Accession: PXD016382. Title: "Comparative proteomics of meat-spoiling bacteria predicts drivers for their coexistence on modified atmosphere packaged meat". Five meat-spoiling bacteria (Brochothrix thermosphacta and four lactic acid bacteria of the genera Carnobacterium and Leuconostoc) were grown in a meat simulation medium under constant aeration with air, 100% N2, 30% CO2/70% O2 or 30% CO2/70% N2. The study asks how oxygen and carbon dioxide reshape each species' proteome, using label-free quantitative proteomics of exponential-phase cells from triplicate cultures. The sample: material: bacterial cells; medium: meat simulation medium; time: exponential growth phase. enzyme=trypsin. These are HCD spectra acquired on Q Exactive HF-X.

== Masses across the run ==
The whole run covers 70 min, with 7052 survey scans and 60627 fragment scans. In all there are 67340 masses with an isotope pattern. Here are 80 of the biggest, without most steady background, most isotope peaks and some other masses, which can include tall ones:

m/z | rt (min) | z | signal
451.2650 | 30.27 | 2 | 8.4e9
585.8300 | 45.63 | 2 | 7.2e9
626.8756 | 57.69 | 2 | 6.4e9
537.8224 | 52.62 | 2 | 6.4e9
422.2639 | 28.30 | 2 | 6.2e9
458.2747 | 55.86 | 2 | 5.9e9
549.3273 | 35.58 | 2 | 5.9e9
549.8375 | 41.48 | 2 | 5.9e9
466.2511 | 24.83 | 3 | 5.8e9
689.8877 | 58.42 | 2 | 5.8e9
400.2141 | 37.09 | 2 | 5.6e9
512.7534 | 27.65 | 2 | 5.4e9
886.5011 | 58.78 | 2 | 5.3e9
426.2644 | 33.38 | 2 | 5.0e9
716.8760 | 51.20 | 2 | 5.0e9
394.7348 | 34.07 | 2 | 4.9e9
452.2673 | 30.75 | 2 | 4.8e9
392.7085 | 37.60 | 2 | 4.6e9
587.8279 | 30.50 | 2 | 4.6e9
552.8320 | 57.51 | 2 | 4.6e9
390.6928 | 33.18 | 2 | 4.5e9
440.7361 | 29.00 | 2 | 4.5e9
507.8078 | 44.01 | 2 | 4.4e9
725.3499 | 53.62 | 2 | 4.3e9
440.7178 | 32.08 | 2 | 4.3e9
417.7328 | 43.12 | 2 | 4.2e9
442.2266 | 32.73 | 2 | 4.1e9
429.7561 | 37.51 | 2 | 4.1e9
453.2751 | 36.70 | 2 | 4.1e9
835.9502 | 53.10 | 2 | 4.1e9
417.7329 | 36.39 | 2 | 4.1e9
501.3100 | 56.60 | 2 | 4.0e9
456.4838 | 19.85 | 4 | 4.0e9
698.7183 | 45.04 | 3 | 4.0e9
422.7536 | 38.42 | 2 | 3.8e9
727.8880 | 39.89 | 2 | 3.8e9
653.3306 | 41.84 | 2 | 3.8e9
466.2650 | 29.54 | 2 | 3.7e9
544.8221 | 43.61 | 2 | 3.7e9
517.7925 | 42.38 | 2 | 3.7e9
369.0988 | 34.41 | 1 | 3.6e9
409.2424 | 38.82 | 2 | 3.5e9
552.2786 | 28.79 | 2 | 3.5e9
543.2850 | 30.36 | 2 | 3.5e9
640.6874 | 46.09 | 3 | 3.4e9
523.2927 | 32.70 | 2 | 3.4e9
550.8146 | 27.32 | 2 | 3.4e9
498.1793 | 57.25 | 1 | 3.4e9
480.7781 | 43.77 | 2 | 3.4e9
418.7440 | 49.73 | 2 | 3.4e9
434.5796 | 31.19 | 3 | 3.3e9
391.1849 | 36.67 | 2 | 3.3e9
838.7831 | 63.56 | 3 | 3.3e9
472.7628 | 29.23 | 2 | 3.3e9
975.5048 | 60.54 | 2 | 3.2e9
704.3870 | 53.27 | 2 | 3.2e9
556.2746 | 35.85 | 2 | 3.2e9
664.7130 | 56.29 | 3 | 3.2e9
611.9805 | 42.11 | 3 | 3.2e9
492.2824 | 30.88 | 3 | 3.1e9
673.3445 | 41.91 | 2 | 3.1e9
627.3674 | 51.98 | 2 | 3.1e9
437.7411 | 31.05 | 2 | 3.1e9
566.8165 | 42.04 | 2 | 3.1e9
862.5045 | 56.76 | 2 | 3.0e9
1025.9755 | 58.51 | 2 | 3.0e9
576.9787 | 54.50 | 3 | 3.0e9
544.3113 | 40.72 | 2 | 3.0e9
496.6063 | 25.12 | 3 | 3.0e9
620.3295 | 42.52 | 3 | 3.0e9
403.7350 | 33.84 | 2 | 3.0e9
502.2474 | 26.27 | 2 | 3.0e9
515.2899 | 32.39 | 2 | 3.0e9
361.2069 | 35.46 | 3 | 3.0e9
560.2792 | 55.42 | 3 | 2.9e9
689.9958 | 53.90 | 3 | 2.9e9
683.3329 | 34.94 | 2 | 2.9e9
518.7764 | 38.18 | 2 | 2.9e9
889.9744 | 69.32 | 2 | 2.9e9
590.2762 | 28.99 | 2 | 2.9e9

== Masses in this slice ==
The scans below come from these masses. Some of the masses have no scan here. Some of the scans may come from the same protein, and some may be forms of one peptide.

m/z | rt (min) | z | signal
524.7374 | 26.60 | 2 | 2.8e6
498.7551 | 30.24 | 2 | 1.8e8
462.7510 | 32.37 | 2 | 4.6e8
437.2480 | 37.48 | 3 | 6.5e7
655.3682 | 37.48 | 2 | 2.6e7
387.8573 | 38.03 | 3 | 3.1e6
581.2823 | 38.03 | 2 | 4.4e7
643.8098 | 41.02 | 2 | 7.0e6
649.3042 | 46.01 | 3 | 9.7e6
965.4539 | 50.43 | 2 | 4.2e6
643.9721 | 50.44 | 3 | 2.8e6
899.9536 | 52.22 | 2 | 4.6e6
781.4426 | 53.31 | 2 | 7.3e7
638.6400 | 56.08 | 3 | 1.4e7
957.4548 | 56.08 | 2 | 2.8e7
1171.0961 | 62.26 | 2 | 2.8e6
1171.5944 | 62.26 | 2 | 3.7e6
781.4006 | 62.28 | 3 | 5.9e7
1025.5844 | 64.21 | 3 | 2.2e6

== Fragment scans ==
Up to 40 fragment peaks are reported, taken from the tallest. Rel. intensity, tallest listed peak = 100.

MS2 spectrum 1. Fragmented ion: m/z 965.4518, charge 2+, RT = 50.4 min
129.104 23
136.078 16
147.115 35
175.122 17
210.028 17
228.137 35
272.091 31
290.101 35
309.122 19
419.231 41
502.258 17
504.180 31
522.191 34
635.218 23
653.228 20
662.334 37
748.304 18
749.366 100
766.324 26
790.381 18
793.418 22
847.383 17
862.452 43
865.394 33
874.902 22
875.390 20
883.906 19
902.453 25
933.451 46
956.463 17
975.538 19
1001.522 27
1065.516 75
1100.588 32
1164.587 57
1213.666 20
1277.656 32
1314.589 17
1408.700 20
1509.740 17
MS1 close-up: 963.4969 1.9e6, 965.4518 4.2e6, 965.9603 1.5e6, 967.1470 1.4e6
Best match: DSSMTMLVVTHEM[Oxidation]SFAK
Confidence in the match: 99%
Source protein: Glutamate transport ATP-binding protein (C122C_1643, A0ABP2BC05)
What each peak is:
b10: 1065.516
y10: 1164.587
prec-CH4SO++: 933.451
b3: 290.101
y1: 147.115
b5: 522.191
b8: 865.394
y10-CH4SO: 1100.588
y11: 1277.656
b3-H2O: 272.091
b5-H2O: 504.180
b7: 766.324
b6-H2O: 635.218
y1-H2O: 129.104
y11-CH4SO: 1213.666
b6: 653.228
y12: 1408.700
b7-H2O: 748.304
y13: 1509.740
b8-H2O: 847.383
prec-H2O++: 956.463

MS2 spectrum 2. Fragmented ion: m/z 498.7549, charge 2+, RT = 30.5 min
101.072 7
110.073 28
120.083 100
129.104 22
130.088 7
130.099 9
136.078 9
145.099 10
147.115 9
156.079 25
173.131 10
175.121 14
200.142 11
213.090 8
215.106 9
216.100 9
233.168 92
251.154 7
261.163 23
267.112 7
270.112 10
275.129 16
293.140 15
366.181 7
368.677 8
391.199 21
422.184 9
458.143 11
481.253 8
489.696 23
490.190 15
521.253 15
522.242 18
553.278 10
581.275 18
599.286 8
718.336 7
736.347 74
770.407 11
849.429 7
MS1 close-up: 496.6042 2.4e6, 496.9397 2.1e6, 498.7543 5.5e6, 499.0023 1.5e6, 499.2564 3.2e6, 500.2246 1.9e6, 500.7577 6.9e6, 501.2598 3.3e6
Best match: FLSQVEHH
Confidence in the match: 99%
Source protein: Glutamate transport ATP-binding protein (C122C_1643, A0ABP2BC05)
What each peak is:
immonium F: 120.083
a2: 233.168
y6: 736.347
immonium H: 110.073
y1: 156.079
b2: 261.163
y2-H2O: 275.129
y4: 521.253
y2: 293.140
y3: 422.184
int SQ: 216.100
y6++: 368.677
int EH: 267.112
y6-H2O: 718.336
int VEH: 366.181
immonium Q: 101.072
y7: 849.429

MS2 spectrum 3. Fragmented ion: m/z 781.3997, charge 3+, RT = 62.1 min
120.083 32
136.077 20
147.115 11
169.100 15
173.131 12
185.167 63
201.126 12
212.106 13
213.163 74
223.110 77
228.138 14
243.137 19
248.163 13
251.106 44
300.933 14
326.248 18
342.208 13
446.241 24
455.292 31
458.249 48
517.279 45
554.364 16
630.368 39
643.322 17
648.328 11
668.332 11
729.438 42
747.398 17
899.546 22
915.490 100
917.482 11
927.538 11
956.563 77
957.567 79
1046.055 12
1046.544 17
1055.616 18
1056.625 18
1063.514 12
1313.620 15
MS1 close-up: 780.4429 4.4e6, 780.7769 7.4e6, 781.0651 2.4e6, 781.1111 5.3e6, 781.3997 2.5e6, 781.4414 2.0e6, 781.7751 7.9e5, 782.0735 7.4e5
Best match: SYLNFFEHQFLPAVDDAVTK with an M+1 precursor
Confidence in the match: 90%
Source protein: Diadenylate cyclase (cdaA, A0AB35FY01)
What each peak is:
y9: 915.490
a2: 223.110
y9++: 458.249
b2: 251.106
immonium F: 120.083
immonium Y: 136.077
y7: 747.398
b10: 1313.620
y2: 248.163
y4-NH3++: 201.126
y6: 648.328
y1: 147.115

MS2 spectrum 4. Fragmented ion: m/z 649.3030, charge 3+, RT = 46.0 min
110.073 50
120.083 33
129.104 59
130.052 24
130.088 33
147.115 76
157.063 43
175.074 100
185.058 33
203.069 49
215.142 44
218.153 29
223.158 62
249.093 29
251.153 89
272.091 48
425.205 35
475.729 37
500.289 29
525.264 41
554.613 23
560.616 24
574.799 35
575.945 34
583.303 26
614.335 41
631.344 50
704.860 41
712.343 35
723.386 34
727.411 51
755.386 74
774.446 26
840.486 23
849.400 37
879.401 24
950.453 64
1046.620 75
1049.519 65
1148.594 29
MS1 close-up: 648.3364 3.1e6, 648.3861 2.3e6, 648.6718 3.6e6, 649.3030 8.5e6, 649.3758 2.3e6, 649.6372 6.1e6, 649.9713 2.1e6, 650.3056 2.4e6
Best match: DSSM[Oxidation]TM[Oxidation]LVVTHEMSFAK
Confidence in the match: 99%
Source protein: Glutamate transport ATP-binding protein (C122C_1643, A0ABP2BC05)
What each peak is:
a2: 175.074
y1: 147.115
y13++: 755.386
y9: 1049.519
y8: 950.453
y1-H2O: 129.104
y11++: 631.344
immonium H: 110.073
b2: 203.069
b3-H2O: 272.091
y12++: 704.860
y9++: 525.264
y8++: 475.729
y7: 849.400
y6: 712.343
y7++: 425.205
y10++: 574.799
y13-CH4SO++: 723.386
y1-NH3: 130.088
immonium F: 120.083
b2-H2O: 185.058
int M[Oxidation]T: 249.093
y10: 1148.594
y2: 218.153
y5: 583.303

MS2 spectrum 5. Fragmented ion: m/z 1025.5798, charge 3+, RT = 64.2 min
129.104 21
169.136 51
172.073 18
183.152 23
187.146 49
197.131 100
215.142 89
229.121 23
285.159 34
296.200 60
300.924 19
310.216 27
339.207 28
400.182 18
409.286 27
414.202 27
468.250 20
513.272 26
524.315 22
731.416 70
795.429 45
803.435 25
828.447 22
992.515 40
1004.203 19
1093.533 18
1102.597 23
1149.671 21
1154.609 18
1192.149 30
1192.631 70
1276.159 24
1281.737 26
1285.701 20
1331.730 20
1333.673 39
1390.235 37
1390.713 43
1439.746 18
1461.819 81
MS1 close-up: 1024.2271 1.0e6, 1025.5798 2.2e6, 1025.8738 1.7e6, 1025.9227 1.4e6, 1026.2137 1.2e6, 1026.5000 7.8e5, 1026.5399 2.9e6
Best match: LDANVTGQLLINTFIPNTPLHDGAVIISK
Confidence in the match: 60%
Source protein: Diadenylate cyclase (cdaA, A0AB35FY01), if the peptide is right
What each peak is:
y14: 1461.819
y14++: 731.416
b4: 414.202
b5: 513.272
y24++: 1281.737
b2: 229.121
y11: 1149.671
y1-H2O: 129.104

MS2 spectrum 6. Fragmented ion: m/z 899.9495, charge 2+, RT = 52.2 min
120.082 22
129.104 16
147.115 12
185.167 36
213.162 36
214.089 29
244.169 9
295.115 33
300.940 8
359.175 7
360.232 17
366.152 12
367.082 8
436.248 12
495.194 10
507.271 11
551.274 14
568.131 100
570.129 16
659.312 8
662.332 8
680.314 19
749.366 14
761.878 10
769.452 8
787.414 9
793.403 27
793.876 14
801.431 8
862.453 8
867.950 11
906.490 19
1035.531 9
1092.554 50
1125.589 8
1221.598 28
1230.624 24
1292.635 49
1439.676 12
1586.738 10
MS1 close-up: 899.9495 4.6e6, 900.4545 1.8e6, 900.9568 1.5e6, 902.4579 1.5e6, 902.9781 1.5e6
Best match: VIFM[Oxidation]AEGEILEDSTTK
Confidence in the match: 90%
Source protein: Glutamate transport ATP-binding protein (C122C_1643, A0ABP2BC05)
What each peak is:
y10: 1092.554
y12: 1292.635
b2: 213.162
a2: 185.167
int FM[Oxidation]: 295.115
y11: 1221.598
y7: 793.403
b11-H2O: 1230.624
immonium F: 120.082
y6: 680.314
y8: 906.490
b3: 360.232
y1-H2O: 129.104
y14++: 793.876
y5: 551.274
int FM[Oxidation]A: 366.152
y4: 436.248
y1: 147.115
y13: 1439.676
b4: 507.271
prec-CH4SO++: 867.950
y14-CH4SO++: 761.878
y14: 1586.738
int FM[Oxidation]AE: 495.194
y9: 1035.531

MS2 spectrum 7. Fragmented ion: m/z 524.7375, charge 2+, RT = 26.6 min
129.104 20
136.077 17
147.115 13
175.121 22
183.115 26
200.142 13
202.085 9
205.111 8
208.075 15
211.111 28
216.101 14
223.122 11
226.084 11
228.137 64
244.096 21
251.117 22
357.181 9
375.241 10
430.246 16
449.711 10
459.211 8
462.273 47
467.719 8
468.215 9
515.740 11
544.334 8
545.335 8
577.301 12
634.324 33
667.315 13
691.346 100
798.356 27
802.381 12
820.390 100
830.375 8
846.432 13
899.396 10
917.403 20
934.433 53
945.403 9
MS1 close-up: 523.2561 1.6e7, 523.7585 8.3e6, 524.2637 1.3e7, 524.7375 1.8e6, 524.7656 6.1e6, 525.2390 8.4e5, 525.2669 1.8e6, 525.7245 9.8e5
Best match: no peptide assigned

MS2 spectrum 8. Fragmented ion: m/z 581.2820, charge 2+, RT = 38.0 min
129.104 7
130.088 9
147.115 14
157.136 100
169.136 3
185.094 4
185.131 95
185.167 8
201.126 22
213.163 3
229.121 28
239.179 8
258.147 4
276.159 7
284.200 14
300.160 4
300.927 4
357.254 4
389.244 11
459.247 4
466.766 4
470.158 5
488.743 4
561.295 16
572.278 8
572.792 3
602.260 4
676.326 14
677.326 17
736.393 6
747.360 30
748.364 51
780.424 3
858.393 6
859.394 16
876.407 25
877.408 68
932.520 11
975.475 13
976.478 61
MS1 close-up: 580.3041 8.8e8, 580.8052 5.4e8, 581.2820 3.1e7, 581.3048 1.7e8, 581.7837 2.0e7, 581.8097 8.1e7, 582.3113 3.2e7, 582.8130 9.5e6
Best match: EDHLDEYIK
Confidence in the match: 90%
Source protein: Diadenylate cyclase (cdaA, A0AB35FY01)
What each peak is:
y1: 147.115
y1-NH3: 130.088
prec-H2O++: 572.278
y7++: 459.247
y6: 780.424

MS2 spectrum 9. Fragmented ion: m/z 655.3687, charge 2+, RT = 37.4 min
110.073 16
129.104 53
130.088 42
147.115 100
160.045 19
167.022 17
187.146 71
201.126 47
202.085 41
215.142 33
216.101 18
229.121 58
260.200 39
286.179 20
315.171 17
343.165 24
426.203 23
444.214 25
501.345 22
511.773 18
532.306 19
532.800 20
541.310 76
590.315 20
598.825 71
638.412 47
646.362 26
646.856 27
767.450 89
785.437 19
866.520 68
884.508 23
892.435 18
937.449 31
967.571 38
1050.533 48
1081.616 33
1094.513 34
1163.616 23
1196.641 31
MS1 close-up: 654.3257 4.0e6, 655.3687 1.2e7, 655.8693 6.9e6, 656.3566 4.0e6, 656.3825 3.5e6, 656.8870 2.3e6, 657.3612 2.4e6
Best match: IDNTVEHQLIK
Confidence in the match: 99%
Source protein: Diadenylate cyclase (cdaA, A0AB35FY01)
What each peak is:
y1: 147.115
y6: 767.450
y9++: 541.310
y10++: 598.825
y7: 866.520
b2: 229.121
y1-H2O: 129.104
b9: 1050.533
y5: 638.412
a2: 201.126
y1-NH3: 130.088
y2: 260.200
y8: 967.571
y9: 1081.616
b8: 937.449
y10: 1196.641
prec-NH3++: 646.856
prec-H2O++: 646.362
b4: 444.214
b3: 343.165
b4-H2O: 426.203
b10: 1163.616
y4: 501.345
y10-NH3++: 590.315
y9-NH3++: 532.800
y9-H2O++: 532.306
int NT: 216.101
a3: 315.171
immonium H: 110.073

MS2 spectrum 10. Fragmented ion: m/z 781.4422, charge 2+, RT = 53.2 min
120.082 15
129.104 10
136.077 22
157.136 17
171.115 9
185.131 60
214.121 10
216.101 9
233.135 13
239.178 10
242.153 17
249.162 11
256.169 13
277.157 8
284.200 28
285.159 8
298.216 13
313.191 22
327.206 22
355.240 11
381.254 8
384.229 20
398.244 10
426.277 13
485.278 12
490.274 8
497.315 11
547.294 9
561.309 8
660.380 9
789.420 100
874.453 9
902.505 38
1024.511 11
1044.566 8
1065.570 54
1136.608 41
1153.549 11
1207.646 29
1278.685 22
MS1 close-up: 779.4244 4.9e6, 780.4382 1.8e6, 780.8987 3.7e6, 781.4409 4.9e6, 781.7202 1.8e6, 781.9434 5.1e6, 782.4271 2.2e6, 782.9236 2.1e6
Best match: IAVAAAYLPLSESTR
Confidence in the match: 99%
Source protein: Diadenylate cyclase (cdaA, A0AB35FY01)
What each peak is:
y7: 789.420
b2: 185.131
y9: 1065.570
y10: 1136.608
y8: 902.505
y11: 1207.646
b3: 284.200
y12: 1278.685
immonium Y: 136.077
int AVAA: 313.191
int AVA: 242.153
a2: 157.136
b5: 426.277
b6: 497.315
int YL-CO: 249.162
b4: 355.240
int AAA: 214.121
int AV: 171.115
b7: 660.380
int YL: 277.157

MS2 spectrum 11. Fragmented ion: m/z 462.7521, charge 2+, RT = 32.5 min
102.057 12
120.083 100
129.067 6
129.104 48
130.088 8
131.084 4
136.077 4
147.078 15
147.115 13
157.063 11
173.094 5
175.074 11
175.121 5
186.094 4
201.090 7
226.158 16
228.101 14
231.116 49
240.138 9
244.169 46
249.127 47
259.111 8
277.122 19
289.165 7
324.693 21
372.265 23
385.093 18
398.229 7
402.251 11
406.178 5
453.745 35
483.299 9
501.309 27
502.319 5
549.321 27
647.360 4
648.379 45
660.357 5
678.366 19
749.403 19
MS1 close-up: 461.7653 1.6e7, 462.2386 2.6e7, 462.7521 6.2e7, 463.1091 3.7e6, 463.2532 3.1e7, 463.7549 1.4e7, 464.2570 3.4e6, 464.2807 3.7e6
Best match: EFFEKPK
Confidence in the match: 99%
Source protein: Glutamate transport ATP-binding protein (C122C_1643, A0ABP2BC05)
What each peak is:
immonium F: 120.083
y1-H2O: 129.104
a2: 249.127
y2: 244.169
y5: 648.379
prec-H2O++: 453.745
y4: 501.309
y3: 372.265
y5++: 324.693
b2: 277.122
y2-H2O: 226.158
y1: 147.115
a1: 102.057
y4-H2O: 483.299
b2-H2O: 259.111
y1-NH3: 130.088
y6++: 398.229
b3-H2O: 406.178

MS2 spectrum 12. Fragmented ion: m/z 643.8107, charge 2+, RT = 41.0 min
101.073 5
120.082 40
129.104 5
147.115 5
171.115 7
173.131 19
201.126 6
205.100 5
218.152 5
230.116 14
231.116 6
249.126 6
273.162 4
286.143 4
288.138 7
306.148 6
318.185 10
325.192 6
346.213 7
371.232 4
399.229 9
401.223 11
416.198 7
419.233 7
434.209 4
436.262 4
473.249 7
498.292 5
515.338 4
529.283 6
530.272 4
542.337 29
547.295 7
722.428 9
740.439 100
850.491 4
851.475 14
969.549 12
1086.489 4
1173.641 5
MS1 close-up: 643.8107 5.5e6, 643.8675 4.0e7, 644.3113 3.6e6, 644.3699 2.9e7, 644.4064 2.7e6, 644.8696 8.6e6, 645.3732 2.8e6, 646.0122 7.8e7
Best match: SLDDALQYM[Oxidation]SK
Confidence in the match: 60%
Source protein: Diadenylate cyclase (cdaA, A0AB35FY01), if the peptide is right
What each peak is:
a2: 173.131
b2: 201.126
y1: 147.115
y9: 1086.489

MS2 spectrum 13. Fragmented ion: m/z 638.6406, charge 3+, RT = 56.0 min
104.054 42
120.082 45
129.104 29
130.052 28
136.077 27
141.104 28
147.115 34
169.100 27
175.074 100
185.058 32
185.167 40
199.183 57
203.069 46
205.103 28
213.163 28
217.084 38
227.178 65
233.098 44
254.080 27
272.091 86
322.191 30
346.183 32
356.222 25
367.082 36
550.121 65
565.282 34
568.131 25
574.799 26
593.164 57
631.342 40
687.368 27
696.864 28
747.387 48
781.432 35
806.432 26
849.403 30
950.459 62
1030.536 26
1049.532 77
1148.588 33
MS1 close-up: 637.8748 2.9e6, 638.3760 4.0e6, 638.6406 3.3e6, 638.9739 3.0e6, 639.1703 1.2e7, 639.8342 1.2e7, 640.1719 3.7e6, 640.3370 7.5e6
Against scan 4, the neutral mass is about 31.99 Da lighter. Recurring here: scan 4's b2, y1, y7, y8, y10, y10++ and y11++.
Best match: DSSMTMLVVTHEMSFAK
Confidence in the match: 99%
Source protein: Glutamate transport ATP-binding protein (C122C_1643, A0ABP2BC05)
What each peak is:
a2: 175.074
b3-H2O: 272.091
y8: 950.459
y13++: 747.387
b2: 203.069
immonium F: 120.082
int MT: 233.098
immonium M: 104.054
int LV-CO: 185.167
y11++: 631.342
y5-H2O: 565.282
y1: 147.115
y10: 1148.588
b2-H2O: 185.058
int TML: 346.183
y7: 849.403
y1-H2O: 129.104
y12++: 696.864
int MT-CO: 205.103
int LV: 213.163
y10++: 574.799

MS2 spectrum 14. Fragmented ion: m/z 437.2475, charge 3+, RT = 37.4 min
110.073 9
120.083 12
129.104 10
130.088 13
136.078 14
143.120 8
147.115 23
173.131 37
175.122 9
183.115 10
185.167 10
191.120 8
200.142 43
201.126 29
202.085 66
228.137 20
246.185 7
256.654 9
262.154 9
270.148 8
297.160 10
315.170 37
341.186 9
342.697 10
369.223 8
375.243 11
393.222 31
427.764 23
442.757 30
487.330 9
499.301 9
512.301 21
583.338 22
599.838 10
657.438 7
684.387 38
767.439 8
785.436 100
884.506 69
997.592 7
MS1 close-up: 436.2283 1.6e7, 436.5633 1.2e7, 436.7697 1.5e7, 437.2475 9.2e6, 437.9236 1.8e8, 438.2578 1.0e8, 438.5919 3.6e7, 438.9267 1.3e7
Best match: IDNTVEHQLIK
Confidence in the match: 60%
Source protein: Diadenylate cyclase (cdaA, A0AB35FY01), if the peptide is right
What each peak is:
a3: 315.170
a2: 201.126
y1: 147.115
y1-NH3: 130.088
immonium H: 110.073
y6: 767.439

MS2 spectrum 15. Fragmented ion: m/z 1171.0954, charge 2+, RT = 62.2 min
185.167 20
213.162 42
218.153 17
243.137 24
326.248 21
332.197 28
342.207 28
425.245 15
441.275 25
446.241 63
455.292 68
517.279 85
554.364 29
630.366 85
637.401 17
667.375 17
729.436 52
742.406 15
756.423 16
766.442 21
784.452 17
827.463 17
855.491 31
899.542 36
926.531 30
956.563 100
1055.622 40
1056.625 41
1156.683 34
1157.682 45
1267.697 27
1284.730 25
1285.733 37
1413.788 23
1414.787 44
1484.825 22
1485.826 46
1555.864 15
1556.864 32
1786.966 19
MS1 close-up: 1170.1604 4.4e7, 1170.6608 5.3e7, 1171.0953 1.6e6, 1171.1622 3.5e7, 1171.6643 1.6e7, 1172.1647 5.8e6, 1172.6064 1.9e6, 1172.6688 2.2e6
Best match: SYLNFFEHQFLPAVDDAVTK
Confidence in the match: 60%
Source protein: Diadenylate cyclase (cdaA, A0AB35FY01), if the peptide is right
What each peak is: none

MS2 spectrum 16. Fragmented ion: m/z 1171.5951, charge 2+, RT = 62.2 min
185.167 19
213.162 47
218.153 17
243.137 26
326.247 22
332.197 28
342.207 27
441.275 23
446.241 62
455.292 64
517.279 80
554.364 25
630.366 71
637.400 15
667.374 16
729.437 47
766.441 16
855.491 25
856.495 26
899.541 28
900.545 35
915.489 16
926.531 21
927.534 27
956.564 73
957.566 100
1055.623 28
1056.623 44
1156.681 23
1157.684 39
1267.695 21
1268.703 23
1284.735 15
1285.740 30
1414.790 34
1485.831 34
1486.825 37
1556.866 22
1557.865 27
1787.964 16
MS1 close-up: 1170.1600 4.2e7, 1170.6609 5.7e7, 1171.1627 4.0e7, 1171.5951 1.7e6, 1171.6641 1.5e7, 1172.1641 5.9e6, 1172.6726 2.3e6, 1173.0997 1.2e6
Best match: SYLNFFEHQFLPAVDDAVTK with an M+1 precursor
Confidence in the match: 40%
Source protein: Diadenylate cyclase (cdaA, A0AB35FY01), if the peptide is right
What each peak is:
y9: 915.489

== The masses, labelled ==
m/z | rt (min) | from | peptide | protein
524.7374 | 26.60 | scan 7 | unknown | -
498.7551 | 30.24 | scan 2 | FLSQVEHH | Glutamate transport ATP-binding protein (A0ABP2BC05)
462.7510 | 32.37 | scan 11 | EFFEKPK | Glutamate transport ATP-binding protein (A0ABP2BC05)
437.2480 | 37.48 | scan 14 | IDNTVEHQLIK (uncertain) | cdaA, if the peptide is right
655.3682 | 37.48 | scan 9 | IDNTVEHQLIK | cdaA
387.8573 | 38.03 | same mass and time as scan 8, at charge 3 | EDHLDEYIK | cdaA
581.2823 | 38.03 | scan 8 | EDHLDEYIK | cdaA
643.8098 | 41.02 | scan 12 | SLDDALQYM[Oxidation]SK (uncertain) | cdaA, if the peptide is right
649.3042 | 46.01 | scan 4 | DSSM[Oxidation]TM[Oxidation]LVVTHEMSFAK | Glutamate transport ATP-binding protein (A0ABP2BC05)
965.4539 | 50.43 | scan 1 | DSSMTMLVVTHEM[Oxidation]SFAK | Glutamate transport ATP-binding protein (A0ABP2BC05)
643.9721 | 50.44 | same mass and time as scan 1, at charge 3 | DSSMTMLVVTHEM[Oxidation]SFAK | Glutamate transport ATP-binding protein (A0ABP2BC05)
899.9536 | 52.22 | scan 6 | VIFM[Oxidation]AEGEILEDSTTK | Glutamate transport ATP-binding protein (A0ABP2BC05)
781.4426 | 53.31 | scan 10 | IAVAAAYLPLSESTR | cdaA
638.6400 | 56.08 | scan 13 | DSSMTMLVVTHEMSFAK | Glutamate transport ATP-binding protein (A0ABP2BC05)
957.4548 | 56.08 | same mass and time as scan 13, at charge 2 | DSSMTMLVVTHEMSFAK | Glutamate transport ATP-binding protein (A0ABP2BC05)
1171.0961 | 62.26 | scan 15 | SYLNFFEHQFLPAVDDAVTK (uncertain) | cdaA, if the peptide is right
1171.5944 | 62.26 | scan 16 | SYLNFFEHQFLPAVDDAVTK with an M+1 precursor (only a guess) | cdaA, if the peptide is right
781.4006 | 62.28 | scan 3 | SYLNFFEHQFLPAVDDAVTK with an M+1 precursor | cdaA
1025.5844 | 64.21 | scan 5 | LDANVTGQLLINTFIPNTPLHDGAVIISK (uncertain) | cdaA, if the peptide is right

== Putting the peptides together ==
- Scans 1, 2, 4, 6, 11 and 13: 4 peptides of Glutamate transport ATP-binding protein (C122C_1643, A0ABP2BC05). These scans cover residues 187-203, 209-231 and 238-245 of its 245 residues.
- Scans 3, 8, 9 and 10: 4 peptides of Diadenylate cyclase (cdaA, A0AB35FY01). These scans cover residues 101-111, 134-142, 178-192 and 241-260 of its 271 residues. Scans 5, 12, 14, 15 and 16 may belong here too.